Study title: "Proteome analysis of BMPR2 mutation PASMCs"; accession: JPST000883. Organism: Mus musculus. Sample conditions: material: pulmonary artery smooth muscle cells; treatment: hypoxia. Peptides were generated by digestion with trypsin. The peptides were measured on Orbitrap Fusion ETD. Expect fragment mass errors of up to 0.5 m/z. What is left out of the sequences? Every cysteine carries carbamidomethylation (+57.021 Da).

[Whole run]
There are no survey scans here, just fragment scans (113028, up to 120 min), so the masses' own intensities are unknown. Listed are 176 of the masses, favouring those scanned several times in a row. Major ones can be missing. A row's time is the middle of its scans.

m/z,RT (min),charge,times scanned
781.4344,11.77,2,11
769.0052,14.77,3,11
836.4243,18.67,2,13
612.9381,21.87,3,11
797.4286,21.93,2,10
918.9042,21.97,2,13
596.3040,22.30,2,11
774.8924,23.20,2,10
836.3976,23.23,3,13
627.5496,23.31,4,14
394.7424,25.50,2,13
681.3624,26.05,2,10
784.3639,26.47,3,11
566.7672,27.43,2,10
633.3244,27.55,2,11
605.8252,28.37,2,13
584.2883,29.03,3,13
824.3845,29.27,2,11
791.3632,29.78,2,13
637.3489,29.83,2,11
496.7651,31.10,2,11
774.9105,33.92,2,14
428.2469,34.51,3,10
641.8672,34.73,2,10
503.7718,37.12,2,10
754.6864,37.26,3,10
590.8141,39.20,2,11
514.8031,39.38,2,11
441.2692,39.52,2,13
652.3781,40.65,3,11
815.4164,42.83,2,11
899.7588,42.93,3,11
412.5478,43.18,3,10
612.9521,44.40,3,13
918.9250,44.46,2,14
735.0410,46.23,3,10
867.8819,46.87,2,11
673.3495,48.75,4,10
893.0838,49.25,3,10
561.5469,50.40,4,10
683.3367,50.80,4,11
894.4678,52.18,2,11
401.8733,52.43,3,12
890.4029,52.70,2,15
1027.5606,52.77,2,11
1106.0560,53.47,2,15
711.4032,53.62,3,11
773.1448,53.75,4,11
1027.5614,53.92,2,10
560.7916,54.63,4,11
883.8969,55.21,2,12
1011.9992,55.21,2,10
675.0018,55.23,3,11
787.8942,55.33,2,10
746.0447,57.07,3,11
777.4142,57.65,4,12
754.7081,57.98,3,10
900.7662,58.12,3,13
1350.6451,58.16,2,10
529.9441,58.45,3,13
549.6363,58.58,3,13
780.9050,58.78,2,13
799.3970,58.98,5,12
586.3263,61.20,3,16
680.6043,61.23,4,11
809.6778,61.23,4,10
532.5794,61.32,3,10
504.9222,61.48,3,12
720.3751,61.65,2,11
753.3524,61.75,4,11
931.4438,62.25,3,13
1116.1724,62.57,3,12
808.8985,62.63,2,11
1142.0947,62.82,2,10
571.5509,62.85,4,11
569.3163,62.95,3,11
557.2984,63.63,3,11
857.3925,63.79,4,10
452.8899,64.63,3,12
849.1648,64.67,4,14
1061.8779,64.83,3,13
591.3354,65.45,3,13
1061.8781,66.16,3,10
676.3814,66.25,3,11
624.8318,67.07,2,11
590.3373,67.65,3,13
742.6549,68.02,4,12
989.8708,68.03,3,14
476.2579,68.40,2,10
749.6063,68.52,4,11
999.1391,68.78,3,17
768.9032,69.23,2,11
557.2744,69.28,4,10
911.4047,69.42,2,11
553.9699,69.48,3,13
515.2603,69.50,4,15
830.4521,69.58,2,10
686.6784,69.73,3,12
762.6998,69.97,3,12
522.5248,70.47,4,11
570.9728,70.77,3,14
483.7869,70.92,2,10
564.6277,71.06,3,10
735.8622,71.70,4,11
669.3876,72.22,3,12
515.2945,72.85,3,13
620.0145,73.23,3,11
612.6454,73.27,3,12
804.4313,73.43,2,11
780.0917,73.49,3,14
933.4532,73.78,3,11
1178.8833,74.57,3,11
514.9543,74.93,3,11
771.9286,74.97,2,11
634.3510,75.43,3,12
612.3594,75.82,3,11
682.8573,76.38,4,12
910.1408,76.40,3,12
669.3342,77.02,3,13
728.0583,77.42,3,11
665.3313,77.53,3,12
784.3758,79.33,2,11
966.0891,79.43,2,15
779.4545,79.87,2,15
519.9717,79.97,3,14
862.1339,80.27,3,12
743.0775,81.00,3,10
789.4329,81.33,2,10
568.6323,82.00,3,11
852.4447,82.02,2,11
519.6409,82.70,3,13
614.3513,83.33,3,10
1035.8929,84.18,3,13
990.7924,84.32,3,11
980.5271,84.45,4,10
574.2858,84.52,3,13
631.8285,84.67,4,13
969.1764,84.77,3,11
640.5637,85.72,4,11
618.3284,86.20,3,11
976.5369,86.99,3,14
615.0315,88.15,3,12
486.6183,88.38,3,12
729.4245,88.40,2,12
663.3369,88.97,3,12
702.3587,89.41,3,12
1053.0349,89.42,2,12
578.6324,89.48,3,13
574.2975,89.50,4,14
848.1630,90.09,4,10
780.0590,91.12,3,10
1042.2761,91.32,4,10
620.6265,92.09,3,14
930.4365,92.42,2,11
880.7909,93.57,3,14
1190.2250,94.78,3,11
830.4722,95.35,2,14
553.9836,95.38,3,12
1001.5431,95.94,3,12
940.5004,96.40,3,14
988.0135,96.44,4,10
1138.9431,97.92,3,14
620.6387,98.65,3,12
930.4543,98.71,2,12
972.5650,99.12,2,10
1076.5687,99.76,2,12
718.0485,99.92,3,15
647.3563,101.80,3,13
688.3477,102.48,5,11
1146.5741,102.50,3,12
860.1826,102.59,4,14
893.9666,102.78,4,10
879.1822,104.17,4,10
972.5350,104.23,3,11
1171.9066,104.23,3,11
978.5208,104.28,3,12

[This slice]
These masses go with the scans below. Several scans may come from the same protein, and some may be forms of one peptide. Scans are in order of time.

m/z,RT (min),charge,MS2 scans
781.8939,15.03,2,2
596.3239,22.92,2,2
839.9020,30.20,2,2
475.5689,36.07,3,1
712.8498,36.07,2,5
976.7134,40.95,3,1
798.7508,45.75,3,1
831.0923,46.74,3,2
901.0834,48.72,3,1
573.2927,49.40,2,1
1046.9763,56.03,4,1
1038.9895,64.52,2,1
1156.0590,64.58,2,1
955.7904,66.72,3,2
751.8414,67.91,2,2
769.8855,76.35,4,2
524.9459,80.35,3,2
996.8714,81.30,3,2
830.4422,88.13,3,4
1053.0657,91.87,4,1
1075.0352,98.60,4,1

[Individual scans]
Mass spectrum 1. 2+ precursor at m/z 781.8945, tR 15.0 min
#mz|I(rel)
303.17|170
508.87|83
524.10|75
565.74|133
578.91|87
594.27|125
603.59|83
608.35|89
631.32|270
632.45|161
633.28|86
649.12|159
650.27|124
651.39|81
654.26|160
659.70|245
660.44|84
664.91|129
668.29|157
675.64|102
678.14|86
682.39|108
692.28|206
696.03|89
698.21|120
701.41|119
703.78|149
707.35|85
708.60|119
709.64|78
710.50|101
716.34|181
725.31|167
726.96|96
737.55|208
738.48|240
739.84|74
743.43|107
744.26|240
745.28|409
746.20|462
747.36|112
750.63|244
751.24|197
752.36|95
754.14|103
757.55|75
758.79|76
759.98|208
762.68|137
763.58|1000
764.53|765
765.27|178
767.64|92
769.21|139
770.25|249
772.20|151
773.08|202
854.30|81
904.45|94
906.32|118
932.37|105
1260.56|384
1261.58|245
Assignments: y2 +KR = 303.17 | y5 +VND = 631.32 | y6 +D = 746.20 | y7 +C = 906.32 | y12^2 = 716.34 | b8 = 932.37 | b11 +VND = 1260.56 | precursor-H2O^2 = 773.08 | y6 iso1 = 747.36 | b11 iso1 = 1261.58
Interpretation: MILGNKCDVNDKR [confident]

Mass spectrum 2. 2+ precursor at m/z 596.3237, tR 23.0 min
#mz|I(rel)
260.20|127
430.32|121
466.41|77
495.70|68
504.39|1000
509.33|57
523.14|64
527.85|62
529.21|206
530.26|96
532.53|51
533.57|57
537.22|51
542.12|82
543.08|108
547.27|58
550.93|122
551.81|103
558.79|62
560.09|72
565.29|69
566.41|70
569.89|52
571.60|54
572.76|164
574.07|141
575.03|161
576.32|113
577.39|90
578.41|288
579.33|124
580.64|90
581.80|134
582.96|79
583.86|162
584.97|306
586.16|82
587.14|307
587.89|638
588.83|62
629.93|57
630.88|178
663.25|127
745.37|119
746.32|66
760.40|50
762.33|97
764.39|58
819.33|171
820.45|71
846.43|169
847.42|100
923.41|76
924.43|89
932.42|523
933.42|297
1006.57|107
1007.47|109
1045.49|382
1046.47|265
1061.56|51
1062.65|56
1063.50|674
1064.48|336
Assignments: y2 +LK = 260.20 | y4 +GL = 430.32 | y5 +V = 529.21 | y7 +SE = 745.37 | y8 +T = 846.43 | y9 +C = 1006.57 | y10 +G = 1063.50 | b6 = 663.25 | b7 +V = 762.33 | b8 +G = 819.33 | b9 +L = 932.42 | b10 +L = 1045.49 | precursor-H2O^2 = 587.14 | y5 iso1 = 530.26 | y7 iso1 = 746.32 | b8 iso1 = 820.45 | y8 iso1 = 847.42 | b9 iso1 = 933.42 | y10 iso1 = 1064.48
Interpretation: KGCTSEVGLLK [confident]

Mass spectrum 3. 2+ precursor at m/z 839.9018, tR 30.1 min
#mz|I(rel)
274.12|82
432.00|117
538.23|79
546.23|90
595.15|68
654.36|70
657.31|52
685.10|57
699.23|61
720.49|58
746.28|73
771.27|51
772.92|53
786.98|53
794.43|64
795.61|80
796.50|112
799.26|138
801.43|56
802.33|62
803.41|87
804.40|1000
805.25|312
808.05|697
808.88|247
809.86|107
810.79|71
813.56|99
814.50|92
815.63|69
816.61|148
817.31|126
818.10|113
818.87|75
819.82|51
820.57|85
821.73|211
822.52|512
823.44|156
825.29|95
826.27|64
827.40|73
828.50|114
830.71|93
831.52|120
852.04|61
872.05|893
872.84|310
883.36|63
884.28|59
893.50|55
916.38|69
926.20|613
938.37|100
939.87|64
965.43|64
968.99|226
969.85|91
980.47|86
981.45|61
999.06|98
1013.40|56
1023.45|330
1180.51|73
Assignments: b5 = 546.23 | y5-NH3 = 657.31 | b7-H2O = 801.43 | precursor-H2O^2 = 830.71
Interpretation: TSDEILCEGELEKR [leaning]

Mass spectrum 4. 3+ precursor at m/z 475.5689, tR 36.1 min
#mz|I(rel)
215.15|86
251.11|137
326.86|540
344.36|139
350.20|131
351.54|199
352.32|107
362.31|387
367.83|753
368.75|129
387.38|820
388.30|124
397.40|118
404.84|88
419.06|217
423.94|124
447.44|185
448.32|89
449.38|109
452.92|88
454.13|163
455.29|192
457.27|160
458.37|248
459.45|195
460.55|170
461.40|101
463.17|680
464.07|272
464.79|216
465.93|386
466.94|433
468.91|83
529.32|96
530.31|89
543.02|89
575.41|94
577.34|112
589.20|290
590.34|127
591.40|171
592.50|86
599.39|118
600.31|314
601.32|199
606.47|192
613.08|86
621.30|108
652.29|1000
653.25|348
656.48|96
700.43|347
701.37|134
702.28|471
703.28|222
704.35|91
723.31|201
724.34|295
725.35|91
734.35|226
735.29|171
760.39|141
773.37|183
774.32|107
Assignments: y6 = 652.29 | y6^2 = 326.86 | y7 +A = 723.31 | y7^2 = 362.31 | b5 = 589.20 | b6 +I = 702.28 | b7 +A = 773.37 | b7^2 = 387.38 | b5 iso1 = 590.34 | y6 iso1 = 653.25 | b6 iso1 = 703.28 | b7 iso1 = 774.32
Interpretation: MTQPMIAPYSASK [fairly confident]

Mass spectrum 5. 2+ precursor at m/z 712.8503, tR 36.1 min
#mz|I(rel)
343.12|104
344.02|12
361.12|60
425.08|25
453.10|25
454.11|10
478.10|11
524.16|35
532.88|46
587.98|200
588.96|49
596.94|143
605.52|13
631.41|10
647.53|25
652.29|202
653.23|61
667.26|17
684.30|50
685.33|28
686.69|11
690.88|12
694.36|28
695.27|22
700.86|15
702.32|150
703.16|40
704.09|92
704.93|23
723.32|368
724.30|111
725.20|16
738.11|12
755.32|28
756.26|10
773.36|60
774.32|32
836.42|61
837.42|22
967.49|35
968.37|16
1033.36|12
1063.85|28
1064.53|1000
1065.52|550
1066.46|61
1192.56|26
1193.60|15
Same neutral mass as scan 4, at another charge and at about the same time. Shared peaks include scan 4's b6, b7, y6 and y7.
Assignments: y6 = 652.29 | y7 +A = 723.32 | y8 +I = 836.42 | y9 +M = 967.49 | y10 +P = 1064.53 | y10^2 = 532.88 | y11 +Q = 1192.56 | y11^2 = 596.94 | y12^2 +T = 647.53 | b3 +MTQ = 361.12 | b6 +PMI = 702.32 | b7 +A = 773.36 | y11-H2O^2 = 587.98 | b3-H2O = 343.12 | b6-H2O = 684.30 | b7-H2O = 755.32 | precursor-H2O^2 = 704.09 | y6 iso1 = 653.23 | b6 iso1 = 703.16 | y7 iso1 = 724.30 | b7 iso1 = 774.32 | y8 iso1 = 837.42 | y9 iso1 = 968.37 | y10 iso1 = 1065.52 | y11 iso1 = 1193.60
Interpretation: MTQPMIAPYSASK [confident]

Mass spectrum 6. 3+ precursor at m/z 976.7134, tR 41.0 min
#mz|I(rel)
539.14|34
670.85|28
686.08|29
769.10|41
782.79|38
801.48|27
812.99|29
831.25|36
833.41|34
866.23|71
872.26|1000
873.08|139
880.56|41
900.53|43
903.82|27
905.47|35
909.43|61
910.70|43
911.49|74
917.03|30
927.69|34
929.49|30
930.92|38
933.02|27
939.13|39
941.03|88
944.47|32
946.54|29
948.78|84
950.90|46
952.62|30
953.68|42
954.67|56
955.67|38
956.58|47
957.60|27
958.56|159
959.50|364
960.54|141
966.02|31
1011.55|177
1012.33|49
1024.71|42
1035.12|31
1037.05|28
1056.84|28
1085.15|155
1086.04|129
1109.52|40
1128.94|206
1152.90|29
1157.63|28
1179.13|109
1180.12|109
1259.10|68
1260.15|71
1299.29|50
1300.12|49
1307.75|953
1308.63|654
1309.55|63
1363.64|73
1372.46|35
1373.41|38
Assignments: y14^2 = 911.49 | y16^2 +AE = 1011.55 | y17^2 +F = 1085.15 | y19^2 +TS = 1179.13 | y20^2 +C = 1259.10 | y21^2 +P = 1307.75 | y21^3 = 872.26
Interpretation: ANEPCTSFAECVCDDNCEKEAMYK [fairly confident]

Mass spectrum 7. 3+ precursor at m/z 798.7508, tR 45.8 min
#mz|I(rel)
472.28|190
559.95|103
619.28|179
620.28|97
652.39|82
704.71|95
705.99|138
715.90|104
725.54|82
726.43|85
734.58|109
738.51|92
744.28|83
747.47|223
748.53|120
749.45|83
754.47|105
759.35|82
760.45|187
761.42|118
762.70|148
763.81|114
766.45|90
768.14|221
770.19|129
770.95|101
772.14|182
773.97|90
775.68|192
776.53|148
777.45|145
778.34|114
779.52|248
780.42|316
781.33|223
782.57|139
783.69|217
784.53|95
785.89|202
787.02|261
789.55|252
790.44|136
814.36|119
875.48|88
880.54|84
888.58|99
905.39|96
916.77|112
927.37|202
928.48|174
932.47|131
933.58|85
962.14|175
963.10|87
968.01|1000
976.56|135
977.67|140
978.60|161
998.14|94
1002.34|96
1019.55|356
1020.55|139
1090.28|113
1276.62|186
Assignments: y4 = 472.28 | y5 +F = 619.28 | y6 +Q = 747.47 | y7 +K = 875.48 | y8 +G = 932.47 | y9 +S = 1019.55 | y10^2 +V = 559.95 | y13^2 +YAD = 734.58 | b7 = 814.36 | b11 = 1276.62 | b14^2 +VSG = 760.45 | b16^2 +KQ = 888.58 | b17^2 +F = 962.14 | y5 iso1 = 620.28 | y6 iso1 = 748.53 | y8 iso1 = 933.58 | y9 iso1 = 1020.55
Interpretation: NRVQNMALYADVSGKQFPVTR [confident]

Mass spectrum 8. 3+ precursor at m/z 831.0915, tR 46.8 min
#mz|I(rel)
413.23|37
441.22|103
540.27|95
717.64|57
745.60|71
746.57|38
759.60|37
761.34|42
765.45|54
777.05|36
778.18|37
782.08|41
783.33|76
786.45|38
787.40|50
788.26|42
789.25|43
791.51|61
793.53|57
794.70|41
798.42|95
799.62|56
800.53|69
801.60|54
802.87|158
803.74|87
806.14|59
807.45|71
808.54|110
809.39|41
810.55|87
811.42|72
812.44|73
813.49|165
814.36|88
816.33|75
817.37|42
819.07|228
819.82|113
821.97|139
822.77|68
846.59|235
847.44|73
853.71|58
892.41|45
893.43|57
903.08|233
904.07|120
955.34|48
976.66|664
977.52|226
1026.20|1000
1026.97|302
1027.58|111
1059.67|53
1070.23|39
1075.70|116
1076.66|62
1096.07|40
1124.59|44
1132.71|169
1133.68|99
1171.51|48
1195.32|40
Assignments: y15^2 = 802.87 | y16^2 +S = 846.59 | y17^2 +L = 903.08 | y18^2 +F = 976.66 | y19^2 +V = 1026.20 | y20^2 +V = 1075.70 | y21^2 +N = 1132.71 | b4 = 441.22 | b5 +V = 540.27 | b7 +FL = 800.53 | b20^2 = 1096.07
Interpretation: LNNVVFLSDTGTNINCQATKGPK [fairly confident]

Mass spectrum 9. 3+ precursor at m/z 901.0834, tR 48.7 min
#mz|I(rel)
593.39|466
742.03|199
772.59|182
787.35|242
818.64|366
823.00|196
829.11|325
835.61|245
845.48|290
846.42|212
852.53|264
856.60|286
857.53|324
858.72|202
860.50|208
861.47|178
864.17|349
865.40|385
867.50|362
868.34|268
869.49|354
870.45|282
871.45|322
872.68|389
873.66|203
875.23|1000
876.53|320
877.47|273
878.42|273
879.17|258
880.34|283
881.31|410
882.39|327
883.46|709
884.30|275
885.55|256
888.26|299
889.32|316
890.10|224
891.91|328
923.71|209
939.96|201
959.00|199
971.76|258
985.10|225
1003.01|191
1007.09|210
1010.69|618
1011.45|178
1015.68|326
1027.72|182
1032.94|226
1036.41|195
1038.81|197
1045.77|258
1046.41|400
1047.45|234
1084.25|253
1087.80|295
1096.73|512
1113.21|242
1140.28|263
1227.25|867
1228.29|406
Assignments: y7 = 845.48 | y15^2 = 923.71 | y17^2 +SS = 1010.69 | y18^2 +A = 1046.41 | y19^2 +T = 1096.73 | y20^2 +S = 1140.28 | y22^2 +SS = 1227.25 | y22^3 = 818.64
Interpretation: FTSSSTASSYNHMDPDKLNGLWSR [fairly confident]

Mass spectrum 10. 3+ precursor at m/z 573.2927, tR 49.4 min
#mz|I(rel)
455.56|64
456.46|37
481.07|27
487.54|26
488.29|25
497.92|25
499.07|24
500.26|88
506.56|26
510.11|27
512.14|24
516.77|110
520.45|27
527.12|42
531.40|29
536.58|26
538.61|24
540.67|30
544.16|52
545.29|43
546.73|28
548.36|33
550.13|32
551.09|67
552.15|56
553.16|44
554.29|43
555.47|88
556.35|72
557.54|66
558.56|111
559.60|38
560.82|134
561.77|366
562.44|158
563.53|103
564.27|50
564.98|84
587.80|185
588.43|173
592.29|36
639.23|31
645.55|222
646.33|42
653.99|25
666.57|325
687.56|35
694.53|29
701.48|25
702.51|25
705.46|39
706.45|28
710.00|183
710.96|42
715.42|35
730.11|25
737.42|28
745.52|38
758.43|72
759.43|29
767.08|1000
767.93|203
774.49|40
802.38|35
Assignments: y11^2 = 516.77 | y14^2 +SNV = 666.57 | y15^2 +S = 710.00 | y16^2 +D = 767.08 | b6 = 588.43
Interpretation: SPDSSNVASSTVGTALPK [fairly confident]

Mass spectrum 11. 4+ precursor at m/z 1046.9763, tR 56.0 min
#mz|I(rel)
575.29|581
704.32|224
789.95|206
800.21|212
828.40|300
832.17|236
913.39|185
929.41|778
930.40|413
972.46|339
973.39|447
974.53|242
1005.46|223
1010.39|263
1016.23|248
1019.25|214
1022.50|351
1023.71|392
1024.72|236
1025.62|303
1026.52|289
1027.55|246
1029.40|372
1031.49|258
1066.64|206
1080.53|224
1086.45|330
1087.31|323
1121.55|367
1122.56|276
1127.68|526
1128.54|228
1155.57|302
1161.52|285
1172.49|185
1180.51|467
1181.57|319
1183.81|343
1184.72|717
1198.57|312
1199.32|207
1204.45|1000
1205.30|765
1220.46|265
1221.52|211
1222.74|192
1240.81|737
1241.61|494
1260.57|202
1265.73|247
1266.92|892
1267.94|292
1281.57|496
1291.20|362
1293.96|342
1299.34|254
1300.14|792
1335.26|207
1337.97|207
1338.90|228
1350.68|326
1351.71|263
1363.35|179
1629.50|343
Assignments: y4 = 575.29 | y5 +E = 704.32 | y6 +Q = 832.17 | y7 +P = 929.41 | y9 +EN = 1172.49 | b11 = 1220.46 | b18^2 = 1022.50 | b20^2 +PL = 1127.68 | b21^3 +L = 789.95 | b22^2 +L = 1240.81 | b23^2 +T = 1291.20 | b25^2 +SG = 1363.35 | b27^3 +CQ = 1005.46 | b29^3 +EN = 1086.45 | b31^3 +PQ = 1161.52 | b32^3 +E = 1204.45 | b34^3 or y33^3 = 1299.34 | y34^3 or b35^3 = 1337.97 | y7 iso1 = 930.40 | b11 iso1 = 1221.52
Interpretation: SSDSLESRDQDFPAHENQPLLLTSGCQENPQEWVDR [fairly confident]

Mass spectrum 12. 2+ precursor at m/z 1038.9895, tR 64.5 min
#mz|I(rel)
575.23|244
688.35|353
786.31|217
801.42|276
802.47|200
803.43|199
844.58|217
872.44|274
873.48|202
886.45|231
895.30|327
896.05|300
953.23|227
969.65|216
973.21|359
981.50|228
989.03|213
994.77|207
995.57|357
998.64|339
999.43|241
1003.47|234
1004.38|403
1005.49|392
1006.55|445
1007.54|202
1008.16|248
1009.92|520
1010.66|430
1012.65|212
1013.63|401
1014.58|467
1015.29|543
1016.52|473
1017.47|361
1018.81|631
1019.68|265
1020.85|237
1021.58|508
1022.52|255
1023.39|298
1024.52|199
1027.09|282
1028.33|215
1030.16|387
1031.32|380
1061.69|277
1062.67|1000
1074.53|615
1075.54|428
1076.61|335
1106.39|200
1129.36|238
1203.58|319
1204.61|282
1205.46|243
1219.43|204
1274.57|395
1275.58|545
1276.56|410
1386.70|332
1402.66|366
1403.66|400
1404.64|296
Assignments: y5 = 575.23 | y6 +L = 688.35 | y7 +L = 801.42 | y8 +A = 872.44 | y9 +M = 1003.47 | y10 +A = 1074.53 | y11 +E = 1203.58 | y12 +A = 1274.57 | y13 +Q = 1402.66 | b7-NH3 = 786.31 | precursor-H2O^2 = 1030.16 | y10 iso1 = 1075.54 | y11 iso1 = 1204.61 | y13 iso1 = 1403.66
Interpretation: (ac)-MDNSGKQAEAMALLAEAER [confident]

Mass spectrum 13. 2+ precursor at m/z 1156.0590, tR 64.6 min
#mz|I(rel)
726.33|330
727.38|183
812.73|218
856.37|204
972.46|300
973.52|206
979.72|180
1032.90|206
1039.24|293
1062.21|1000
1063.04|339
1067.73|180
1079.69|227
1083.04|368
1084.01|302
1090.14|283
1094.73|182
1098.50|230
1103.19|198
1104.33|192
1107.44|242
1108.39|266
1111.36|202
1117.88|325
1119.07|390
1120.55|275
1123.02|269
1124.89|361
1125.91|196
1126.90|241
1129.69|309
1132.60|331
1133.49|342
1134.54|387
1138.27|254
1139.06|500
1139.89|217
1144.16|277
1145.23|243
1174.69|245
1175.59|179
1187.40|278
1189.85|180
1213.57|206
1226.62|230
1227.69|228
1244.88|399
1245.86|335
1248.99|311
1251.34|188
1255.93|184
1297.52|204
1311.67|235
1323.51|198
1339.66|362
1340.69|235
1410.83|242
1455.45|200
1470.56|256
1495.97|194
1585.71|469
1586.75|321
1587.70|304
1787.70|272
Assignments: y6 = 726.33 | y8 +MD = 972.46 | y10 +QI = 1213.57 | y12 +LE = 1455.45 | b8 = 856.37 | b10 +LE = 1098.50 | b11 +Q = 1226.62 | b12 +I = 1339.66 | b13 +M = 1470.56 | b14 +D = 1585.71 | b16 +SD = 1787.70 | b19^2 +TFE = 1083.04 | y8 iso1 = 973.52 | b12 iso1 = 1340.69 | b14 iso1 = 1586.75
Interpretation: TTTRVPAELEQIMDSDTFEK [fairly confident]

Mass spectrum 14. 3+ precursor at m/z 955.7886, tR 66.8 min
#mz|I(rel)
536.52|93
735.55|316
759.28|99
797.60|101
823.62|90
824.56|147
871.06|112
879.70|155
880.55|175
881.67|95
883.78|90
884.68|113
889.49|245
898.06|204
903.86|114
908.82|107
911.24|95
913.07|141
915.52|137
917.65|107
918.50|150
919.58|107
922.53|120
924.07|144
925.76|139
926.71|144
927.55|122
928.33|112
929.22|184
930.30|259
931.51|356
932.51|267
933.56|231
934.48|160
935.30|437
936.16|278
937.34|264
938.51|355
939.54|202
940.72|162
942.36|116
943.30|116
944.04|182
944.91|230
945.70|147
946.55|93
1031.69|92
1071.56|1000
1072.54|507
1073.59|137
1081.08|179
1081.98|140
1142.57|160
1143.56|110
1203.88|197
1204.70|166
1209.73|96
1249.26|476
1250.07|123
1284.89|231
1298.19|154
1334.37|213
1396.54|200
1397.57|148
Assignments: y6 = 759.28 | y9 +PSQ = 1071.56 | y9^2 = 536.52 | y10 +A = 1142.57 | y13^2 +PET = 735.55 | y18^2 = 1031.69 | b11 = 1396.54 | b15^2 = 898.06 | b21^2 = 1203.88 | y9 iso1 = 1072.54 | y10 iso1 = 1143.56 | b11 iso1 = 1397.57
Interpretation: WSDWTQKEFSTPETAPSQALDVWR [fairly confident]

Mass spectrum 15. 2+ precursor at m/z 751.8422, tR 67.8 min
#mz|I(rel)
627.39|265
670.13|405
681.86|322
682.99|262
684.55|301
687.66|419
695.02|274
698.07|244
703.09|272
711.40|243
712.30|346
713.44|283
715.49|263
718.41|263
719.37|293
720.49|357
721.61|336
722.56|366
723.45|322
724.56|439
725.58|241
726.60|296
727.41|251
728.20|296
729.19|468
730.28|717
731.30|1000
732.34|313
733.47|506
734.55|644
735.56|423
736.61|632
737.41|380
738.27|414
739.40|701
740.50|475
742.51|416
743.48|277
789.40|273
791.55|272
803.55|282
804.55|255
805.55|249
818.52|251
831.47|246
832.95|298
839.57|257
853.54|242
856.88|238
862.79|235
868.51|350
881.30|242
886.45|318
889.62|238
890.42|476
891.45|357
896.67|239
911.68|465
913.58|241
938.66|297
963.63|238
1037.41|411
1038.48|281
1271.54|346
Assignments: y7 = 803.55 | y8 +S = 890.42 | y9 +F = 1037.41 | y11 +SF = 1271.54 | b8 = 886.45 | precursor-H2O^2 = 742.51 | y9 iso1 = 1038.48
Interpretation: ACSFFSDAWGNLK [fairly confident]

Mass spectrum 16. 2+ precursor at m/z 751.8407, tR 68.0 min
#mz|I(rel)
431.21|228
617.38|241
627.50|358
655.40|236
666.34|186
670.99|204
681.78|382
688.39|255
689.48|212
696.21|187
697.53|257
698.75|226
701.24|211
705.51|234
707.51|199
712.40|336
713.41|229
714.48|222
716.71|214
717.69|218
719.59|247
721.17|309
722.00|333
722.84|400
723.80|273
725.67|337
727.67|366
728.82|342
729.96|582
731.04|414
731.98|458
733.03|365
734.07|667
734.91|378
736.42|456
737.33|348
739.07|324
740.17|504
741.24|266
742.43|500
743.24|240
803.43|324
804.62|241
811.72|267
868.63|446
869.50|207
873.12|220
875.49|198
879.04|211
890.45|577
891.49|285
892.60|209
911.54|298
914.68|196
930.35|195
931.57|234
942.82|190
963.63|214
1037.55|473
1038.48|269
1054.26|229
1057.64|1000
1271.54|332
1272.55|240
Same precursor as scan 15 and at about the same time. The peaks in common include scan 15's y7, y8, y9 and y11.
Assignments: y4 = 431.21 | y5 +W = 617.38 | y6 +A = 688.39 | y7 +D = 803.43 | y8 +S = 890.45 | y9 +F = 1037.55 | y11 +SF = 1271.54 | y8 iso1 = 891.49 | y9 iso1 = 1038.48 | y11 iso1 = 1272.55
Interpretation: ACSFFSDAWGNLK [confident]

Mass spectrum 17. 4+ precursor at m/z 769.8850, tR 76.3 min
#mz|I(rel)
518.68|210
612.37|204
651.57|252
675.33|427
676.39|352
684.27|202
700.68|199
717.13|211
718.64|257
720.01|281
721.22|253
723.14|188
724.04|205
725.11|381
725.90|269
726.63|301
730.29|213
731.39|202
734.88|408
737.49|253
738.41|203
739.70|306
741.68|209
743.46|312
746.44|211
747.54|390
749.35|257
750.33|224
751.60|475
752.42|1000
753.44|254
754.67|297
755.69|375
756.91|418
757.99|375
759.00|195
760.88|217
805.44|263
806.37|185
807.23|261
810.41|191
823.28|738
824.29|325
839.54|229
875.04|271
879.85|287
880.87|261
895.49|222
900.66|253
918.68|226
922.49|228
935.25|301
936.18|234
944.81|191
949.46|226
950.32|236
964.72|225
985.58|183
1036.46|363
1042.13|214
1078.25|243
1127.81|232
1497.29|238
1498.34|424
Assignments: y6 = 823.28 | y7 +V = 922.49 | y8 +N = 1036.46 | y18^3 = 723.14 | b6 = 684.27 | b14^2 = 807.23 | b17^2 +QQT = 985.58 | b19^2 +AN = 1078.25 | b20^2 +V = 1127.81 | y6-H2O or y13-H2O^2 = 805.44 | b16^2 or y15^2 = 935.25 | y6 iso1 = 824.29
Interpretation: LIENVDPEKAVQLYQQTANVFENEER [fairly confident]

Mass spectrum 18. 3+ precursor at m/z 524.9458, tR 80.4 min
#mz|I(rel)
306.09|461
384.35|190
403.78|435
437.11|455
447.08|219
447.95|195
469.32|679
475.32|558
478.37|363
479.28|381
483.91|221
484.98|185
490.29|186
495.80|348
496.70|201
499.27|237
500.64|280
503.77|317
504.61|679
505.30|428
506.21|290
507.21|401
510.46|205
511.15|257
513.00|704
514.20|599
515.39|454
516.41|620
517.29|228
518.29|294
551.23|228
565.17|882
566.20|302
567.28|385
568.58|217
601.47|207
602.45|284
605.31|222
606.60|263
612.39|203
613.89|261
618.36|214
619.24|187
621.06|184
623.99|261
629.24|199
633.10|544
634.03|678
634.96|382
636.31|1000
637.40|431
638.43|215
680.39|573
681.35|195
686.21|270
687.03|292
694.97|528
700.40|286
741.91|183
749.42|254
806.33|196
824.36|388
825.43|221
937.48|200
Assignments: y2 +MR = 306.09 | y3 +M = 437.11 | y4 +Q = 565.17 | y5 +A = 636.31 | y6 +L = 749.42 | y7 +G = 806.33 | y7^2 = 403.78 | y8^2 +S = 447.08 | y9^2 +L = 503.77 | y13^2 = 694.97 | b6 = 567.28 | b7 +L = 680.39 | b8^2 +S = 384.35 | b9 +G = 824.36 | b10 +L = 937.48 | b10^2 = 469.32 | b11^2 +A = 504.61 | y4 iso1 = 566.20 | y5 iso1 = 637.40 | b7 iso1 = 681.35 | b9 iso1 = 825.43
Interpretation: LAADPVLSGLAQMMR [confident]

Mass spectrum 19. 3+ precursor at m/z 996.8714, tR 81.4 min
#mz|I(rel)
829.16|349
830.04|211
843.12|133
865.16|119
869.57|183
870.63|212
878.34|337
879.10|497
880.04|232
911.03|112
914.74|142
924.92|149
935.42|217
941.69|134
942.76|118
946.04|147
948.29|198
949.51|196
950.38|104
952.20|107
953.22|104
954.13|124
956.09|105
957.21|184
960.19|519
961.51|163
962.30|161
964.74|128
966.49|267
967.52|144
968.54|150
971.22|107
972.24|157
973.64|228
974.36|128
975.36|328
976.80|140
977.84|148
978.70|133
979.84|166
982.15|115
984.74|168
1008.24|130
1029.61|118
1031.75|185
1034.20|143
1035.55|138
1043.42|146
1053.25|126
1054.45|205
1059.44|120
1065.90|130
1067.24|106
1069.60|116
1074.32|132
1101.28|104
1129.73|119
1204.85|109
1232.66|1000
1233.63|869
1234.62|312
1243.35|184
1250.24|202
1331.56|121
Assignments: none made
Interpretation: unknown

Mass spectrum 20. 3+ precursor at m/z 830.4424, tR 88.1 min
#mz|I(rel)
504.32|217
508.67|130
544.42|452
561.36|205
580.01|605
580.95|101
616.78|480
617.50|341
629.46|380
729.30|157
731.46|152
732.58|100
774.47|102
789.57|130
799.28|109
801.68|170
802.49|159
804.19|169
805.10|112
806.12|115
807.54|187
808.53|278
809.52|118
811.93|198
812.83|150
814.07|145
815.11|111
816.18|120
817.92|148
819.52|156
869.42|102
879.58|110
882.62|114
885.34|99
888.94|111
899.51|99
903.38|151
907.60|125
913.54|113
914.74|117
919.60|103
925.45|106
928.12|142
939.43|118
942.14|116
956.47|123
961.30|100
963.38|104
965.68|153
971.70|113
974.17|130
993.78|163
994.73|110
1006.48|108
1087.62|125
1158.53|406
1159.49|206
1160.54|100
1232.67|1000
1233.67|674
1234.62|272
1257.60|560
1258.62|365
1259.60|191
Assignments: y4 = 504.32 | y5 +G = 561.36 | y7 +GL = 731.46 | y9 +FQ = 1006.48 | y11 +PE = 1232.67 | y11^2 = 616.78 | b7 = 903.38 | b9 +LA = 1087.62 | b10 +A = 1158.53 | b10^2 = 580.01 | b11 +V = 1257.60 | b11^2 = 629.46 | b14^2 +PEF = 816.18 | b18^2 = 993.78 | b10 iso1 = 1159.49 | y11 iso1 = 1233.67 | b11 iso1 = 1258.62
Interpretation: QEIFQEQLAAVPEFQGLGPLFK [fairly confident]

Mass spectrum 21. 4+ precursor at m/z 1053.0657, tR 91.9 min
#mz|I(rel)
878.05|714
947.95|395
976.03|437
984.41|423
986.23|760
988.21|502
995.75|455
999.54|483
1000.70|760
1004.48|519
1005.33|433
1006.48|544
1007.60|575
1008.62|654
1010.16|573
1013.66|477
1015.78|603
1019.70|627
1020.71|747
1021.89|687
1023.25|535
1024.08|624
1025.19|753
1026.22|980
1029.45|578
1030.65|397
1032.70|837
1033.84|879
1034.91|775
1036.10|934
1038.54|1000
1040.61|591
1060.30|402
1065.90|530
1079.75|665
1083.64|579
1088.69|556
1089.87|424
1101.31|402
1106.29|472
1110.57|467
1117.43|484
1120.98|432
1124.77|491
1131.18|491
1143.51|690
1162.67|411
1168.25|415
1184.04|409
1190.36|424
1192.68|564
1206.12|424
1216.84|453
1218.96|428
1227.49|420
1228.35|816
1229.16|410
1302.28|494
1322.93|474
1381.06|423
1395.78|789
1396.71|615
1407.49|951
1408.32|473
Assignments: none made
Interpretation: unknown

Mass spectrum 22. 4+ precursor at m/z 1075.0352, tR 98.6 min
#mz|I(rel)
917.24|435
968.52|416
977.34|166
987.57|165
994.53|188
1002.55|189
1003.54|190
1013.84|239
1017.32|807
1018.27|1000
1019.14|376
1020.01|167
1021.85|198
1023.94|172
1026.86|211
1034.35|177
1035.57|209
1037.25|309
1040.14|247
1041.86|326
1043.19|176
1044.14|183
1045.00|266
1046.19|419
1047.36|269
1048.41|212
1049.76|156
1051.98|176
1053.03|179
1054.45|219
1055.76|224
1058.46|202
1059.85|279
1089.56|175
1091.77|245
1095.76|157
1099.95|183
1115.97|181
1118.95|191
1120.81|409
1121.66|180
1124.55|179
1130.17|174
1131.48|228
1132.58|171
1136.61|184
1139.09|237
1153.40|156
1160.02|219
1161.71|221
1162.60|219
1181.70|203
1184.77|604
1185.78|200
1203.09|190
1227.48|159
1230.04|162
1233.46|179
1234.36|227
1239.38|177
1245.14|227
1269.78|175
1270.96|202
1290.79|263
Assignments: y9 = 1161.71 | y15^2 = 917.24 | y18^2 +EYD = 1120.81 | y19^2 +K = 1184.77 | y20^2 +V = 1234.36 | y21^2 +A = 1269.78 | b27^3 = 1046.19
Interpretation: LLEAHEEQNVDSYTEAVKEYDSISRLDQWLTTMLLR picked at isotope +1 [leaning]

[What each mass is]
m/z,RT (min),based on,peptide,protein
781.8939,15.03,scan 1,MILGNKCDVNDKR,Rab8a
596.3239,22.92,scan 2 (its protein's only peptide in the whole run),KGCTSEVGLLK,Tmem45a (rests on one peptide)
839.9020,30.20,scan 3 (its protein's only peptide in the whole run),TSDEILCEGELEKR (uncertain),"Phlda2, if the peptide is right (rests on one peptide)"
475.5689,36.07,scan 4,MTQPMIAPYSASK,Hsd11b1
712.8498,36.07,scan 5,MTQPMIAPYSASK,Hsd11b1
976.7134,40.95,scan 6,ANEPCTSFAECVCDDNCEKEAMYK,Ncoa4
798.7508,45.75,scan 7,NRVQNMALYADVSGKQFPVTR,Ssr4
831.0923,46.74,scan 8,LNNVVFLSDTGTNINCQATKGPK,Osmr
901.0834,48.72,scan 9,FTSSSTASSYNHMDPDKLNGLWSR,Tor1aip1
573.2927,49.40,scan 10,SPDSSNVASSTVGTALPK,Hectd4
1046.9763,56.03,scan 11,SSDSLESRDQDFPAHENQPLLLTSGCQENPQEWVDR,a variant or close relative of Tor1aip1
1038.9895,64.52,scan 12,(ac)-MDNSGKQAEAMALLAEAER,Napa
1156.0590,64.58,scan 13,TTTRVPAELEQIMDSDTFEK,Zmpste24
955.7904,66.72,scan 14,WSDWTQKEFSTPETAPSQALDVWR,Osmr
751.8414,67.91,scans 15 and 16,ACSFFSDAWGNLK,Ncoa4
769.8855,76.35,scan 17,LIENVDPEKAVQLYQQTANVFENEER,Napg
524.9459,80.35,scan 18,LAADPVLSGLAQMMR,Acvrl1
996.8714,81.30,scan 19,not assigned,-
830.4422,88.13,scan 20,QEIFQEQLAAVPEFQGLGPLFK,Copg1
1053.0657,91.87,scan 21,not assigned,-
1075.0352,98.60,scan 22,LLEAHEEQNVDSYTEAVKEYDSISRLDQWLTTMLLR picked at isotope +1 (uncertain),"Napa, if the peptide is right"

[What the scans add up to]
- Scans 6, 15 and 16: 2 peptides of Nuclear receptor coactivator 4 (Ncoa4, Q5U4H9). These scans cover residues 243-255 and 417-440 of its 625 residues.
- Scans 8 and 14: 2 peptides of Oncostatin-M-specific receptor subunit beta (Osmr, O70458). These scans cover residues 199-221 and 412-435 of its 971 residues.
- Scans 9 and 11: 2 peptides of Torsin-1A-interacting protein 1 (Tor1aip1, Q921T2) or of its close relatives.